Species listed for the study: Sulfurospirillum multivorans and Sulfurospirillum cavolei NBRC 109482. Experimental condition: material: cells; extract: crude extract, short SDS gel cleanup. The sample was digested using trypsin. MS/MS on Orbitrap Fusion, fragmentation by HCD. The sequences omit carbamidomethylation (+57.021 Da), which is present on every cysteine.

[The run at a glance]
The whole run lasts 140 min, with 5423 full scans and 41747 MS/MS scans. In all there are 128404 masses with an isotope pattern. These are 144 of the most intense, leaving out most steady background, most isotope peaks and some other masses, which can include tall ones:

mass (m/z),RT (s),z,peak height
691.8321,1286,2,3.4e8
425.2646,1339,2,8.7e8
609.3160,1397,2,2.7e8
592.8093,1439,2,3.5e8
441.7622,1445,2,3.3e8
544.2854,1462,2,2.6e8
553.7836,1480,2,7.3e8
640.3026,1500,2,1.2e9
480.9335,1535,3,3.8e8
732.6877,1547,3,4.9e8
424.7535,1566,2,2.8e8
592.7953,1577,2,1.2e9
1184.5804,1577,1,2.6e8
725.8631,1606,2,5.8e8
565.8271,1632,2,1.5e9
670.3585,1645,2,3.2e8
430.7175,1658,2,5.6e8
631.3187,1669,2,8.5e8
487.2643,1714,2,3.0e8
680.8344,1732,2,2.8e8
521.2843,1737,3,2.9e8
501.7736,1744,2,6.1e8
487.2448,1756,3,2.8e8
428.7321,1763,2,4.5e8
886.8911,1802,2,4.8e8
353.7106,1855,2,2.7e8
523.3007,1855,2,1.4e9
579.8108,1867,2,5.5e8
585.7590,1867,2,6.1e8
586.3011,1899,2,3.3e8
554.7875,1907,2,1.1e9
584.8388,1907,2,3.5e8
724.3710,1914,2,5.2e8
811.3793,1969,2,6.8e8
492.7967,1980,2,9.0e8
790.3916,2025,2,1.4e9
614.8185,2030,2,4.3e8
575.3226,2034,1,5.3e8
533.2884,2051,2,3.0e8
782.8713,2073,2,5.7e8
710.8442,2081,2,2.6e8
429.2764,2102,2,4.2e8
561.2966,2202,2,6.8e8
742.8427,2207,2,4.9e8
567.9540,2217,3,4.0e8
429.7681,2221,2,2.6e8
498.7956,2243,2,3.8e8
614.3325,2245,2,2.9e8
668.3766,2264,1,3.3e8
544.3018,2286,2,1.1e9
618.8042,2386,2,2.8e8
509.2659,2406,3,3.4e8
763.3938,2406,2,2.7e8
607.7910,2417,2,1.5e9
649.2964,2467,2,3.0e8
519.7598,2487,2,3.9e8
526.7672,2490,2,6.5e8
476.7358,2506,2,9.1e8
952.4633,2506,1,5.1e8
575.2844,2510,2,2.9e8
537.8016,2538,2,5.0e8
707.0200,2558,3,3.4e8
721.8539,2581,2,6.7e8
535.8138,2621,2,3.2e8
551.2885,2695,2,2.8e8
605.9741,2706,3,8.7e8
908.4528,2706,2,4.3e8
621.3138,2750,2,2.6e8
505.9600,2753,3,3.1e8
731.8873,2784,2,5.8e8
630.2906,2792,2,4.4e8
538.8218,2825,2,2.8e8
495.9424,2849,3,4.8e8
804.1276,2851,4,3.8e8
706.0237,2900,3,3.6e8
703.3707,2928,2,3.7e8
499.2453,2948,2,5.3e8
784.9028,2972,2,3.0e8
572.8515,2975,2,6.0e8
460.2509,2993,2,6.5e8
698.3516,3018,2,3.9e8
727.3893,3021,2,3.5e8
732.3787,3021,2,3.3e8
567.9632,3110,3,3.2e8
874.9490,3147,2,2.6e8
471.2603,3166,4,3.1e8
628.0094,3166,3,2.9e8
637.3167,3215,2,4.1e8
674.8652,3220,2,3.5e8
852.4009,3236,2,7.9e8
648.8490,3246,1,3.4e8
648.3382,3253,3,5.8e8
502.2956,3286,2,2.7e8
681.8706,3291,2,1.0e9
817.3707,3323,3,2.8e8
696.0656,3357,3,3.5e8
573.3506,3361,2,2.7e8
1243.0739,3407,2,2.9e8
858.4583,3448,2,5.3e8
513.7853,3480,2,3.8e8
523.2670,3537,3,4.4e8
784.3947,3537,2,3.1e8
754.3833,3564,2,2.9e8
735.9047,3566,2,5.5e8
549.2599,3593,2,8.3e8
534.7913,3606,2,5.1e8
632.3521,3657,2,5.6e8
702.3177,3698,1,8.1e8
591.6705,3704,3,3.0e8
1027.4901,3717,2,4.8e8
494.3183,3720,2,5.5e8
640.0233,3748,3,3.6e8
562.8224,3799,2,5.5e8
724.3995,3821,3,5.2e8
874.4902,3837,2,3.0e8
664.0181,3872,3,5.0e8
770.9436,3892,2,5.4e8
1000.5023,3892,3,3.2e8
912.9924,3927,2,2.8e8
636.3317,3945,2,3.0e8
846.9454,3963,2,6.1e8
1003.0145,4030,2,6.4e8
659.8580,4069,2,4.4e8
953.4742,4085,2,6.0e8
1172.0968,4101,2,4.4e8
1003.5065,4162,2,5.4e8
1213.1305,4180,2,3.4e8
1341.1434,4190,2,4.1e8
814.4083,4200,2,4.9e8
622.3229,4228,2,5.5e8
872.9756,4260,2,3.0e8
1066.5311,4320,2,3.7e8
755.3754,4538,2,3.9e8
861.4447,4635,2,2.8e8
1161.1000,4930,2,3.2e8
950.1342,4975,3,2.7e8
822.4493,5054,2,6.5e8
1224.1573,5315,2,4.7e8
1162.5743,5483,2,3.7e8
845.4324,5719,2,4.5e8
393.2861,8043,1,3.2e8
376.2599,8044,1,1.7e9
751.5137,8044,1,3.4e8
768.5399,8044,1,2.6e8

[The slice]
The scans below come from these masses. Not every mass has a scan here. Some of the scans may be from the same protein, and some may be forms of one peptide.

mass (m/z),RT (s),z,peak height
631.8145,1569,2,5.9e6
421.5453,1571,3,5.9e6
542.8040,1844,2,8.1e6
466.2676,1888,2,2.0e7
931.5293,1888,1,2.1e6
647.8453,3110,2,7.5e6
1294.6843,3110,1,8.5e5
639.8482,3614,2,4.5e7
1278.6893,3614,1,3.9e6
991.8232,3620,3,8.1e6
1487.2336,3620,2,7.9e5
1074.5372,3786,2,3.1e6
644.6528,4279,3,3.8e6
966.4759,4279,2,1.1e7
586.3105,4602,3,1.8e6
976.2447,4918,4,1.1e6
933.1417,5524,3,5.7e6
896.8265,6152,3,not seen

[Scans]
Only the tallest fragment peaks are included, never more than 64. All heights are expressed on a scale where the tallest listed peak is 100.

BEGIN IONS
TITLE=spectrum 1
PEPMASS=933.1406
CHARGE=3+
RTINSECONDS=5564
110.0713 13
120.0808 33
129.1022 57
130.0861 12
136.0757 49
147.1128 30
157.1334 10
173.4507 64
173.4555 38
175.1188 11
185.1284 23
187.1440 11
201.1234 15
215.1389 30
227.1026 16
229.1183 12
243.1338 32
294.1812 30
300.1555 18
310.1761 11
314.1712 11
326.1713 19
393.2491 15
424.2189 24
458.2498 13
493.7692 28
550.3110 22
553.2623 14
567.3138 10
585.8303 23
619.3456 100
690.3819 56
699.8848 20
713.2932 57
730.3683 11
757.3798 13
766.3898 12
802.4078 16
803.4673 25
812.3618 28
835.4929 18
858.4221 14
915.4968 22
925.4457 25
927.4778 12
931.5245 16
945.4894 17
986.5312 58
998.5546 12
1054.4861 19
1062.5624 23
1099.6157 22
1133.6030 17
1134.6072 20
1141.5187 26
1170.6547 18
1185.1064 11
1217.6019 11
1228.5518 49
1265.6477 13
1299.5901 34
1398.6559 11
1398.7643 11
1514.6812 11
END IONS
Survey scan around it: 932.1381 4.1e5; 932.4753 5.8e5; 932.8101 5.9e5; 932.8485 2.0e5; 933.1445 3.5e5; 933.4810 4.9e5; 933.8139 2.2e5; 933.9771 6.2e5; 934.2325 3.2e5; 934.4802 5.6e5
What each peak is:
y1 +K	147.1128
y2 +Y	310.1761
y4 +GG	424.2189
y5 +E	553.2623
y6 +C	713.2932
y7 +V	812.3618
y8 +L	925.4457
y9 +E	1054.4861
y10 +S	1141.5187
y11 +S	1228.5518
y12 +A	1299.5901
y13 +V	1398.6559
b8	802.4078
b9 +I	915.4968
b9++	458.2498
b10 +A	986.5312
b10++	493.7692
b11 +I	1099.6157
b11++	550.3110
b12 +A	1170.6547
b12++	585.8303
b14 +LD	1398.7643
b14++	699.8848
y1-H2O	129.1022
y1-NH3	130.0861
b19-H2O++	927.4778
int(IA-CO)	157.1334
int(IA)	185.1284
int(ID-CO)	201.1234
int(EL-CO)	215.1389
int(ID)	229.1183
int(EL)	243.1338
int(DIA)	300.1555
int(PGIDIA)	567.3138
Y immonium	136.0757
Top candidate: AGYKPGIDIAIALDVASSELVCEGGYK selected as M+1 0.99
Source protein: Enolase (eno, A0AA86ARF9)

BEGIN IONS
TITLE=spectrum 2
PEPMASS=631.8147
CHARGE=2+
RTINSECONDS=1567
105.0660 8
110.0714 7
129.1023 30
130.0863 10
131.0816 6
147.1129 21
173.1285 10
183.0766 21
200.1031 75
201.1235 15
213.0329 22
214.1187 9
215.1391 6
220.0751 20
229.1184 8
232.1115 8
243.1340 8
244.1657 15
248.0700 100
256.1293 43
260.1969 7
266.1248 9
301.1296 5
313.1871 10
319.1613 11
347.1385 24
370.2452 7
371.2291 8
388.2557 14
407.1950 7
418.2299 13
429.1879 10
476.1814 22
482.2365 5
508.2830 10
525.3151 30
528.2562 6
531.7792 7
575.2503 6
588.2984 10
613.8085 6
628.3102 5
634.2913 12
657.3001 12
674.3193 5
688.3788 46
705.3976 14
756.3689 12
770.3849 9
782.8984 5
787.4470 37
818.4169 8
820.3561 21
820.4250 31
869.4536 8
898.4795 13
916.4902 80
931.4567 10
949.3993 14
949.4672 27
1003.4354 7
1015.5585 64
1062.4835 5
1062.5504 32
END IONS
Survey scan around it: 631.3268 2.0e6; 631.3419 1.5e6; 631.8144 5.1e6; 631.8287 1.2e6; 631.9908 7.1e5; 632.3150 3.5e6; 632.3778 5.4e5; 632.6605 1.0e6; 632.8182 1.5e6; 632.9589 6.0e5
What each peak is:
y1 +K	147.1129
y2 +L	260.1969
y3 +Q	388.2557
y4 +H	525.3151
y5 +Y	688.3788
y6 +V	787.4470
y7 +E	916.4902
y8 +V	1015.5585
y8++	508.2830
y9++ +C	588.2984
b2 +SC	248.0700
b3 +V	347.1385
b4 +E	476.1814
b5 +V	575.2503
b8 +YHQ	1003.4354
y1-H2O	129.1023
y1-NH3	130.0863
y3-H2O	370.2452
y3-NH3	371.2291
y7-H2O	898.4795
b7-H2O++	429.1879
a2	220.0751
int(VE)	229.1184
int(HQ)	266.1248
int(YH)	301.1296
int(VYHQ)	528.2562
H immonium	110.0714
Top candidate: SCVEVYHQLK 0.99
Source protein: Enolase (eno, A0AA86ARF9)
Likely also present: SLLEGEGSSGGGGR [z=2] - b2 201.1235, y8 634.2913, y10 820.3561, y11 949.3993, y12 1062.4835

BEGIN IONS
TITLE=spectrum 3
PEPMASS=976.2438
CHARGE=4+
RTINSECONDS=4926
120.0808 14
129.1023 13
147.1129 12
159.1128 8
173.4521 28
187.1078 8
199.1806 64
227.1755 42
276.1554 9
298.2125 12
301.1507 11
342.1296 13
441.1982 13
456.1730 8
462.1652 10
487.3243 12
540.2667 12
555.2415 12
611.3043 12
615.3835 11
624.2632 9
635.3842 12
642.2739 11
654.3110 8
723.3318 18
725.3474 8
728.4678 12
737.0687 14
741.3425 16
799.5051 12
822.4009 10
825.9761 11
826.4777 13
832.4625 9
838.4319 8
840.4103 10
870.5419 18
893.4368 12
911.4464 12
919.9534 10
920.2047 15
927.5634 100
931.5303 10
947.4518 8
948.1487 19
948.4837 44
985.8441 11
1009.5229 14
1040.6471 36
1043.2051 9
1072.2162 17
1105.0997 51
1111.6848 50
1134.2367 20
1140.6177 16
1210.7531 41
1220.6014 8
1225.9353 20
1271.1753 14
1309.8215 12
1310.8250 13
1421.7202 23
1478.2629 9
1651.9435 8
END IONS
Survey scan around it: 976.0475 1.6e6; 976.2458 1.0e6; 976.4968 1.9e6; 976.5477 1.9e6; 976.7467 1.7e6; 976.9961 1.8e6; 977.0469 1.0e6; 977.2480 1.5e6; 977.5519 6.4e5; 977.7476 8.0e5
What each peak is:
y1 +K	147.1129
y2 +E	276.1554
y7	832.4625
y8 +V	931.5303
y11++ +PIK	635.3842
y19++	1105.0997
y19+++	737.0687
y20++ +A	1140.6177
y23++ +GGF	1271.1753
y26++ +GDE	1421.7202
y26+++	948.1487
y27++ +L	1478.2629
y27+++	985.8441
y28+++ +A	1009.5229
y29+++ +T	1043.2051
y30+++ +S	1072.2162
y32+++ +GE	1134.2367
y35+++ +AGM(+15.99)	1225.9353
b2 +II	227.1755
b3 +A	298.2125
b10	947.4518
y1-H2O	129.1023
a2	199.1806
F immonium	120.0808
y26+++ M+1	948.4837
Top candidate: IIAGM(+15.99)GESTALGDEGGFAPNLKDNEEPIKVIMQAIEK 0.90
Source protein: Enolase (eno, A0AA86ARF9)

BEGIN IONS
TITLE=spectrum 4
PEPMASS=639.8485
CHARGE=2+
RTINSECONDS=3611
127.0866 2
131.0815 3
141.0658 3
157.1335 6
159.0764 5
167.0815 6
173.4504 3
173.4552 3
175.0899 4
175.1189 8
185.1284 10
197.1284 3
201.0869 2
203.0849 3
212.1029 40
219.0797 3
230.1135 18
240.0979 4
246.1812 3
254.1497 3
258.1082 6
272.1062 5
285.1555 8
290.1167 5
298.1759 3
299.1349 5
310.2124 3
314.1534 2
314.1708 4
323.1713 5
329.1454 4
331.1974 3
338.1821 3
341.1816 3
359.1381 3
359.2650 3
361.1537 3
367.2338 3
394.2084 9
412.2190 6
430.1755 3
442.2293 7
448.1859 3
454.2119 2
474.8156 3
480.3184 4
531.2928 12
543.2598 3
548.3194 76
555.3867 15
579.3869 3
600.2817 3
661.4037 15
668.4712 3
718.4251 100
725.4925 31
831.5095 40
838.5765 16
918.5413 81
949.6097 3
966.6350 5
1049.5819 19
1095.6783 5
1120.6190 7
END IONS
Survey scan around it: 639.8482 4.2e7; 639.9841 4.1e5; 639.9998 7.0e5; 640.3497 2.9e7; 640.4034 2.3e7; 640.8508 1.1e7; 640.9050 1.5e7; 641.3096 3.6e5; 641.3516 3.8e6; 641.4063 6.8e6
What each peak is:
y1 +R	175.1189
y2 +Y	338.1821
y4 +PL	548.3194
y5 +I	661.4037
y6 +G	718.4251
y7 +L	831.5095
y8 +S	918.5413
y9 +M	1049.5819
y10 +A	1120.6190
b2 +AS	159.0764
b3 +A	230.1135
b4 +M	361.1537
b5 +S	448.1859
y4-NH3	531.2928
b2-H2O	141.0658
b3-H2O	212.1029
b5-H2O	430.1755
b6-H2O	543.2598
b7-H2O	600.2817
a2	131.0815
int(AM-CO)	175.0899
int(AM)	203.0849
int(MS)	219.0797
int(SAM-H2O)	272.1062
int(SAM)	290.1167
Top candidate: ASAMSLGIPLYR 0.99
Source protein: Enolase (eno, A0AA86ARF9)

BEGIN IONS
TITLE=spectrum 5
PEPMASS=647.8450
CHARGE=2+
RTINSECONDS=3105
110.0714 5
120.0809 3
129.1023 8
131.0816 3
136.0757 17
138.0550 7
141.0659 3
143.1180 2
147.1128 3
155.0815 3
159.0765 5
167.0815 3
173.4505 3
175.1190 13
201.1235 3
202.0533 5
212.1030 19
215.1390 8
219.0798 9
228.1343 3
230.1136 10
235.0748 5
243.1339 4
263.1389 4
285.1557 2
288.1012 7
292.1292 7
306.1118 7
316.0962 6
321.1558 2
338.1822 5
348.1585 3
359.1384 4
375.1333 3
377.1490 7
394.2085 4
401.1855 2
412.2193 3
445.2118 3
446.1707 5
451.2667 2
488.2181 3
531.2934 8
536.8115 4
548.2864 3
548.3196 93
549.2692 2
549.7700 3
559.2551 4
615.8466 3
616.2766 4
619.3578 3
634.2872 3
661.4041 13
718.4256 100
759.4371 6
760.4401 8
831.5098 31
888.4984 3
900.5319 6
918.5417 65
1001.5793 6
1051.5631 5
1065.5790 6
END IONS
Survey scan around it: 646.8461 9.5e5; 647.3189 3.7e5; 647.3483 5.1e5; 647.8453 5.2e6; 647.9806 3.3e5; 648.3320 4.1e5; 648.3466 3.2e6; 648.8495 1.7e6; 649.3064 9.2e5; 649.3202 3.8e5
Relative to scan 4, this peptide measures about 15.99 Da heavier. Recurring here: that scan's b3, y1, y2, y4, y5, y6, y7 and y8. Moved by the same mass: scan 4's b4 to 377.1490, y9 to 1065.5790.
What each peak is:
y1 +R	175.1190
y2 +Y	338.1822
y3 +L	451.2667
y4 +P	548.3196
y5 +I	661.4041
y6 +G	718.4256
y7 +L	831.5098
y8 +S	918.5417
y9 +M(+15.99)	1065.5790
b2 +AS	159.0765
b3 +A	230.1136
b4 +M(+15.99)	377.1490
b7 +SLG	634.2872
y2-NH3	321.1558
y4-NH3	531.2934
y8-H2O	900.5319
y9-CH4SO	1001.5793
b2-H2O	141.0659
b3-H2O	212.1030
b4-H2O	359.1384
b5-H2O	446.1707
b6-H2O	559.2551
b7-H2O	616.2766
a2	131.0816
prec-CH4SO++	615.8466
int(SL)	201.1235
int(AM(+15.99))	219.0798
int(M(+15.99)S)	235.0748
int(SAM(+15.99)-H2O)	288.1012
int(SAM(+15.99))	306.1118
int(M(+15.99)SL)	348.1585
Y immonium	136.0757
Top candidate: ASAM(+15.99)SLGIPLYR 0.99
Source protein: Enolase (eno, A0AA86ARF9)

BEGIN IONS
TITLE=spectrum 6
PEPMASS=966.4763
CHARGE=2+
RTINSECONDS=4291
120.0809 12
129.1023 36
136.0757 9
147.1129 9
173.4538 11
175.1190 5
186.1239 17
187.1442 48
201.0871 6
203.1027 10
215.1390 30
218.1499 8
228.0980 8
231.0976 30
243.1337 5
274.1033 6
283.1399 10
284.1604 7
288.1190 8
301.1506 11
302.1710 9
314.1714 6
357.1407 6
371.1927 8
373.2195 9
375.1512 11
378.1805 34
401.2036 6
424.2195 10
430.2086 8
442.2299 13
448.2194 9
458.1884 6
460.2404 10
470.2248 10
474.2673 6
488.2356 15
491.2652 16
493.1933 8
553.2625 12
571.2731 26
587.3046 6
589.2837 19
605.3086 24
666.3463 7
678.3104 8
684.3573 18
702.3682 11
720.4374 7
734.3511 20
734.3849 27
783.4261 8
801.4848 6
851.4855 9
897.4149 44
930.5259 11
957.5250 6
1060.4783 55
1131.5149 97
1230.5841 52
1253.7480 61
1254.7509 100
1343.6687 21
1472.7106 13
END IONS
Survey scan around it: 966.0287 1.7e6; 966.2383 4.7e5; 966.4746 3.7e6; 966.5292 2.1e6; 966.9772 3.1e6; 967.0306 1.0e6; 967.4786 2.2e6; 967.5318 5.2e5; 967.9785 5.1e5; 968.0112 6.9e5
What each peak is:
y1 +K	147.1129
y2 +A	218.1499
y3 +C	378.1805
y4 +L	491.2652
y5 +N	605.3086
y6 +E	734.3511
y7 +Y	897.4149
y8 +Y	1060.4783
y9 +A	1131.5149
y10 +V	1230.5841
y11 +L	1343.6687
y12 +E	1472.7106
b2 +TL	215.1390
b3 +S	302.1710
b5 +SA	460.2404
b6 +E	589.2837
b7 +L	702.3682
y1-H2O	129.1023
b3-H2O	284.1604
b4-H2O	371.1927
b5-H2O	442.2299
b6-H2O	571.2731
b7-H2O	684.3573
b8-H2O	783.4261
a2	187.1442
int(AE)	201.0871
int(EL)	243.1337
int(SAE)	288.1190
int(AEL)	314.1714
int(SSAE)	375.1512
int(SAEL)	401.2036
Y immonium	136.0757
Top candidate: TLSSAELVAYYENLCAK 0.99
Source protein: Enolase (eno, A0AA86ARF9)

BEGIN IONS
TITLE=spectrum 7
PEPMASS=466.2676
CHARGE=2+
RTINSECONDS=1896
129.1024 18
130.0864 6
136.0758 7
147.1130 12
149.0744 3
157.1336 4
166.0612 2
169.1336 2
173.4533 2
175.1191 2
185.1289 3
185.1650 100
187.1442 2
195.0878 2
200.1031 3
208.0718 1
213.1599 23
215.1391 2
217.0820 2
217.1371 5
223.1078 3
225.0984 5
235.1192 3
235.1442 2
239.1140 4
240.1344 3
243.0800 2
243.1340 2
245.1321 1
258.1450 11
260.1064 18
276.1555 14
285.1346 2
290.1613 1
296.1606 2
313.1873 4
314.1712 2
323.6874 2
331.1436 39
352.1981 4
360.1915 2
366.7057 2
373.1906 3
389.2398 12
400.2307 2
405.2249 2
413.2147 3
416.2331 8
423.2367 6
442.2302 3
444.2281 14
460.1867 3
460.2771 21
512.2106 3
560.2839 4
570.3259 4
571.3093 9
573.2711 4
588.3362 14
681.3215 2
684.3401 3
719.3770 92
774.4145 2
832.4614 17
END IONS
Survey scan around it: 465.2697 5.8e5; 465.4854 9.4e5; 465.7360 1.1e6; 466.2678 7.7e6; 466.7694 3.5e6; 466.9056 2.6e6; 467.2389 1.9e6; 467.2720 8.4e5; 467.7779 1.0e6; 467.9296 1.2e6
Against scan 3, this peptide measures about 2970.43 Da lighter. The peaks in common include that scan's y1, y2 and y7.
What each peak is:
y1 +K	147.1130
y2 +E	276.1555
y3 +I	389.2398
y4 +A	460.2771
y5 +Q	588.3362
y6 +M	719.3770
y6++	360.1915
y7 +I	832.4614
b2 +VI	213.1599
y1-H2O	129.1024
y1-NH3	130.0864
y2-H2O	258.1450
y5-H2O	570.3259
y5-NH3	571.3093
a2	185.1650
int(AI-CO)	157.1336
int(AI)	185.1289
int(QA)	200.1031
int(IE-CO)	215.1391
int(IM-CO)	217.1371
int(IE)	243.1340
int(IM)	245.1321
int(MQ)	260.1064
int(AIE-H2O)	296.1606
int(QAI)	313.1873
int(AIE)	314.1712
int(MQA)	331.1436
int(IMQ)	373.1906
int(QAIE)	442.2302
int(IMQA)	444.2281
Top candidate: VIMQAIEK 0.99
Source protein: Enolase (eno, A0AA86ARF9)

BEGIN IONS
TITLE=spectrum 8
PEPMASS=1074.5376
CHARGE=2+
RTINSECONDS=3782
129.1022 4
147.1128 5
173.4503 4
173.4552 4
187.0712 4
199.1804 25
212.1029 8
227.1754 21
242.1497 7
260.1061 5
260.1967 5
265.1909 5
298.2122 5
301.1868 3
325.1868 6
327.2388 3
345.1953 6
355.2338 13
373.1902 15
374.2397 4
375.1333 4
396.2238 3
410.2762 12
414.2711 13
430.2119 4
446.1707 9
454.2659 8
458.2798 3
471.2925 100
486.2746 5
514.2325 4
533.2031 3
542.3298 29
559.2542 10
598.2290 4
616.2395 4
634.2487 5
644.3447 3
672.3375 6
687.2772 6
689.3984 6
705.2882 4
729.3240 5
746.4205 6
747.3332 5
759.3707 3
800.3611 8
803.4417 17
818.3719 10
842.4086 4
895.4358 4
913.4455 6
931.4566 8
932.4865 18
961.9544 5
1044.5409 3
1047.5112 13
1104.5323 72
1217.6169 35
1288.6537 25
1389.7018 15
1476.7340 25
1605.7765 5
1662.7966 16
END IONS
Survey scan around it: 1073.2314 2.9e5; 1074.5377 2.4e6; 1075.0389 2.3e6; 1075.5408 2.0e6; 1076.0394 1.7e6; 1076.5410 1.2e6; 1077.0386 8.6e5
Relative to scan 3, this peptide measures about 1753.89 Da lighter. Recurring here: scan 3's b2, b3 and y1.
What each peak is:
y1 +K	147.1128
y2 +L	260.1967
y3 +N	374.2397
y4 +P	471.2925
y5 +A	542.3298
y6 +F	689.3984
y7 +G	746.4205
y8 +G	803.4417
y9 +E	932.4865
y10 +D	1047.5112
y11 +G	1104.5323
y12 +L	1217.6169
y13 +A	1288.6537
y14 +T	1389.7018
y15 +S	1476.7340
y16 +E	1605.7765
y17 +G	1662.7966
b2 +II	227.1754
b3 +A	298.2122
b4 +G	355.2338
b5 +M	486.2746
b7 +GE	672.3375
b8 +S	759.3707
b10 +TA	931.4566
b11 +L	1044.5409
y1-H2O	129.1022
y4-NH3	454.2659
b9-H2O	842.4086
b10-H2O	913.4455
a2	199.1804
a4	327.2388
a5	458.2798
a7	644.3447
int(GE)	187.0712
int(PN)	212.1029
int(IAG)	242.1497
int(AGM)	260.1061
int(PNL)	325.1868
int(IAGM)	373.1902
int(GMGE)	375.1333
int(APNL)	396.2238
int(FAPN)	430.2119
Top candidate: IIAGMGESTALGDEGGFAPNLK 0.99
Source protein: Enolase (eno, A0AA86ARF9)

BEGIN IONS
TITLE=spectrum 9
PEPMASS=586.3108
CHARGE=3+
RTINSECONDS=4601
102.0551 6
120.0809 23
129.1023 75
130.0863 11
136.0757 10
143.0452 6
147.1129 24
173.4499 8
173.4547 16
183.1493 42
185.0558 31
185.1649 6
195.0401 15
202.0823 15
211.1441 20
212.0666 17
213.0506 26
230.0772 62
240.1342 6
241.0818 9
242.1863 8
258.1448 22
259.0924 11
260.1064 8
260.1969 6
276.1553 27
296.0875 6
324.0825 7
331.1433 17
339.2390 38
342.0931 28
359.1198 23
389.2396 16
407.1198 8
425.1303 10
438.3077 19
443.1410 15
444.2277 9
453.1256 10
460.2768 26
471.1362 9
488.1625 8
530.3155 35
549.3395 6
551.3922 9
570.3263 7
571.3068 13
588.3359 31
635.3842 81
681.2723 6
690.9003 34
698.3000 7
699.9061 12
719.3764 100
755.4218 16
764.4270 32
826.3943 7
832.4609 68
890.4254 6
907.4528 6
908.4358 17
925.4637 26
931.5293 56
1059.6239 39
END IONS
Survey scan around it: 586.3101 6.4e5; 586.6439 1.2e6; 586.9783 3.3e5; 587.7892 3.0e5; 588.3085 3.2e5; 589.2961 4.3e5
Relative to scan 7, the neutral mass is about 825.39 Da heavier. Shared peaks include that scan's y1, y2, y3, y4, y5, y6 and y7.
What each peak is:
y1 +K	147.1129
y2 +E	276.1553
y3 +I	389.2396
y4 +A	460.2768
y5 +Q	588.3359
y6 +M	719.3764
y7 +I	832.4609
y8 +V	931.5293
y9 +K	1059.6239
y9++	530.3155
y11++ +PI	635.3842
y12++ +E	699.9061
y13++ +E	764.4270
b2 +DN	230.0772
b3 +E	359.1198
b4 +E	488.1625
b6 +PI	698.3000
b7 +K	826.3943
b8 +V	925.4637
y1-H2O	129.1023
y1-NH3	130.0863
y2-H2O	258.1448
y5-H2O	570.3263
y5-NH3	571.3068
y12-H2O++	690.9003
y13-H2O++	755.4218
b2-H2O	212.0666
b2-NH3	213.0506
b3-NH3	342.0931
b4-NH3	471.1362
b6-NH3	681.2723
b8-H2O	907.4528
b8-NH3	908.4358
a2	202.0823
int(PI-CO)	183.1493
int(PI)	211.1441
int(EE-H2O)	241.0818
int(IK)	242.1863
int(EE)	259.0924
int(MQ)	260.1064
int(MQA)	331.1433
int(PIK)	339.2390
int(PIKV)	438.3077
int(IMQA)	444.2277
int(PIKVI)	551.3922
E immonium	102.0551
Top candidate: DNEEPIKVIMQAIEK 0.99
Source protein: Enolase (eno, A0AA86ARF9)

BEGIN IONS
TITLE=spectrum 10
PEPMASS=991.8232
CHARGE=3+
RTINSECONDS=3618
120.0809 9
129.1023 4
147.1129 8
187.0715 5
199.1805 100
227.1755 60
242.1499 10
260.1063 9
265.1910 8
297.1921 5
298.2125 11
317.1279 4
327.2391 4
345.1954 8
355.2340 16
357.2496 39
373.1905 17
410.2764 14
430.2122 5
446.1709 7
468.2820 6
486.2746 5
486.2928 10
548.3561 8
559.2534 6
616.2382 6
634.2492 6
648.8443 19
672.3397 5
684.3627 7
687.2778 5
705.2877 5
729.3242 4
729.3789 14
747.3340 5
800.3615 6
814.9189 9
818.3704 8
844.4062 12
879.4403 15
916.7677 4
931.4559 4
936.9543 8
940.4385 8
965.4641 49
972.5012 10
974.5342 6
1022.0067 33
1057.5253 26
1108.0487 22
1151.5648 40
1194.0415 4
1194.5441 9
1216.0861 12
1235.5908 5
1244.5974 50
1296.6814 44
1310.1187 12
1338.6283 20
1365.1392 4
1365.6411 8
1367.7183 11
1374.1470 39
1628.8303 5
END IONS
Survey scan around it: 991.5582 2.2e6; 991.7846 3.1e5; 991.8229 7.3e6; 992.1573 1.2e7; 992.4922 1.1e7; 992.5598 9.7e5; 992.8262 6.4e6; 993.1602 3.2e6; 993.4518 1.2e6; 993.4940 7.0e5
Relative to scan 8, the neutral mass is about 825.39 Da heavier. Recurring here: scan 8's b2, b3, b4, b5, b7, b10 and y1. Moved by the same mass: that scan's y4 to 1296.6814 (y11 here), y5 to 1367.7183 (y12 here), y8 to 1628.8303 (y15 here).
What each peak is:
y1 +K	147.1129
y3 +PI	357.2496
y4 +E	486.2928
y6 +NE	729.3789
y7 +D	844.4062
y8 +K	972.5012
y11 +PNL	1296.6814
y11++	648.8443
y12 +A	1367.7183
y12++	684.3627
y15 +GGF	1628.8303
y15++	814.9189
y16++ +E	879.4403
y17++ +D	936.9543
y18++ +G	965.4641
y19++ +L	1022.0067
y20++ +A	1057.5253
y21++ +T	1108.0487
y22++ +S	1151.5648
y23++ +E	1216.0861
y25++ +MG	1310.1187
y26++ +G	1338.6283
y27++ +A	1374.1470
b2 +II	227.1755
b3 +A	298.2125
b4 +G	355.2340
b5 +M	486.2746
b7 +GE	672.3397
b10 +STA	931.4559
b25++	1244.5974
y1-H2O	129.1023
y4-H2O	468.2820
y27-H2O++	1365.1392
y27-NH3++	1365.6411
b25-H2O++	1235.5908
a2	199.1805
a4	327.2391
int(GE)	187.0715
int(IAG)	242.1499
int(AGM)	260.1063
int(AGMG)	317.1279
int(IAGM)	373.1905
int(FAPN)	430.2122
F immonium	120.0809
Top candidate: IIAGMGESTALGDEGGFAPNLKDNEEPIK 0.99
Source protein: Enolase (eno, A0AA86ARF9)

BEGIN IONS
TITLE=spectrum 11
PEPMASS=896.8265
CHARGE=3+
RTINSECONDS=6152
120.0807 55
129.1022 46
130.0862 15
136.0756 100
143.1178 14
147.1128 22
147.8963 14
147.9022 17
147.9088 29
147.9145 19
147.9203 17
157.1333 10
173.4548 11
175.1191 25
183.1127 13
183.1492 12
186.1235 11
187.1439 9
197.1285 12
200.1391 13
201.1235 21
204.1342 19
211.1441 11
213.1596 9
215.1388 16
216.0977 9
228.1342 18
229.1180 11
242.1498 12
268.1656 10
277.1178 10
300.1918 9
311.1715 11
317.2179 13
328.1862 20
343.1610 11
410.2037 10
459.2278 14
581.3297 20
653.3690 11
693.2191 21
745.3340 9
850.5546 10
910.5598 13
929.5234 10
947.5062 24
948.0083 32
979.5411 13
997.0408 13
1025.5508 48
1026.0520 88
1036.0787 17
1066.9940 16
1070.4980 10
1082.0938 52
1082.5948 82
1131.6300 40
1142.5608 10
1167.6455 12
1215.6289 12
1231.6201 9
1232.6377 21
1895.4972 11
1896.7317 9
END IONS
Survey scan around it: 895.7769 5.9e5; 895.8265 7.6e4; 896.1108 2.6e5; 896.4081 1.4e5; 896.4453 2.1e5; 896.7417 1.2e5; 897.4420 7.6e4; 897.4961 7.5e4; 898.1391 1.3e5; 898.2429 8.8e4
What each peak is:
y1 +R	175.1191
y18++	947.5062
y19++ +V	997.0408
y20++ +G	1025.5508
y21++ +L	1082.0938
y22++ +V	1131.6300
b3 +LGA	242.1498
b5-NH3	410.2037
b25-NH3++	1167.6455
a2	143.1178
int(GIP)	268.1656
Y immonium	136.0756
y18++ M+1	948.0083
y20++ M+1	1026.0520
y21++ M+1	1082.5948
Top candidate: LGANAVLGVSMAVARASAMSLGIPLYR 0.90
Source protein: Enolase (eno, A0AA86ARF9)

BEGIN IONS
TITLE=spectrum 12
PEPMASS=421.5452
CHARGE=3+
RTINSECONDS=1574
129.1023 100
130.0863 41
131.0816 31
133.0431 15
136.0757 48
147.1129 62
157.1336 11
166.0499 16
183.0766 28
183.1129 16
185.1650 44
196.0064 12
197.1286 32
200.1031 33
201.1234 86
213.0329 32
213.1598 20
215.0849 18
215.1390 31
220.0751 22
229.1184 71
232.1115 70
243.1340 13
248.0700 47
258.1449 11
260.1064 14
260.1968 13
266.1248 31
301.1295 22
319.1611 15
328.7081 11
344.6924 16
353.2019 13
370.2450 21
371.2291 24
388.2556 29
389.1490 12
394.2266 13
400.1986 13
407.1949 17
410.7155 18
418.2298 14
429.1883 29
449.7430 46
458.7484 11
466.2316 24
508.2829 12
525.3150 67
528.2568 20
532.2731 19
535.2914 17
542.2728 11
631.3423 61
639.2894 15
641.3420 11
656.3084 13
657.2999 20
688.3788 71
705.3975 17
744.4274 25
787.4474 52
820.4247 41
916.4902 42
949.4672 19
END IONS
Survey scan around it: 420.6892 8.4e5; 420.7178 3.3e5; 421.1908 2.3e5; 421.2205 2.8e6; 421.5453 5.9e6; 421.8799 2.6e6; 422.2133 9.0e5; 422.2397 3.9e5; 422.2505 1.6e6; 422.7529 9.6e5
Same neutral mass as scan 2, in a different charge state and at about the same time. Recurring here: scan 2's y1, y2, y3, y4, y5, y6, y7 and y8++.
What each peak is:
y1 +K	147.1129
y2 +L	260.1968
y3 +Q	388.2556
y4 +H	525.3150
y5 +Y	688.3788
y5++	344.6924
y6 +V	787.4474
y6++	394.2266
y7 +E	916.4902
y7++	458.7484
y8++ +V	508.2829
b2 +SC	248.0700
y1-H2O	129.1023
y1-NH3	130.0863
y3-H2O	370.2450
y3-NH3	371.2291
y7-H2O++	449.7430
b7-H2O++	429.1883
a2	220.0751
int(CVE)	389.1490
int(VYH)	400.1986
int(VYHQ)	528.2568
int(YHQL)	542.2728
C(cam) immonium	133.0431
Y immonium	136.0757
Top candidate: SCVEVYHQLK 0.99
Source protein: Enolase (eno, A0AA86ARF9)
Likely also present: VLVNVGDK [z=2] - b2 213.1598, y3 319.1611, y4 418.2298, y5 532.2731, y6 631.3423, y7 744.4274

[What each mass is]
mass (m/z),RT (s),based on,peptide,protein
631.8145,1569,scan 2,SCVEVYHQLK,eno
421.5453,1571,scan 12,SCVEVYHQLK,eno
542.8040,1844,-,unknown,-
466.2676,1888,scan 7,VIMQAIEK,eno
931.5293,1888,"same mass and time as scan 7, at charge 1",VIMQAIEK,eno
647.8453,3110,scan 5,ASAM(+15.99)SLGIPLYR,eno
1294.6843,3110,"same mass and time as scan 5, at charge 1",ASAM(+15.99)SLGIPLYR,eno
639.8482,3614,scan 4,ASAMSLGIPLYR,eno
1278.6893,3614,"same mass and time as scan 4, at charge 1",ASAMSLGIPLYR,eno
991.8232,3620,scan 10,IIAGMGESTALGDEGGFAPNLKDNEEPIK,eno
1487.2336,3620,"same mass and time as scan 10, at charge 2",IIAGMGESTALGDEGGFAPNLKDNEEPIK,eno
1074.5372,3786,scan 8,IIAGMGESTALGDEGGFAPNLK,eno
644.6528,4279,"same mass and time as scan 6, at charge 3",TLSSAELVAYYENLCAK,eno
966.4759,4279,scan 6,TLSSAELVAYYENLCAK,eno
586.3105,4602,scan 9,DNEEPIKVIMQAIEK,eno
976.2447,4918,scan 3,IIAGM(+15.99)GESTALGDEGGFAPNLKDNEEPIKVIMQAIEK,eno
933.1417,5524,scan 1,AGYKPGIDIAIALDVASSELVCEGGYK selected as M+1,eno
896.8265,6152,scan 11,LGANAVLGVSMAVARASAMSLGIPLYR,eno

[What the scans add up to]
- Scans 1, 2, 3, 4, 5, 6, 7, 8, 9, 10, 11 and 12: 10 peptides of Enolase (eno, A0AA86ARF9). These scans cover residues 105-131, 180-189, 191-254 and 261-277 of its 423 residues.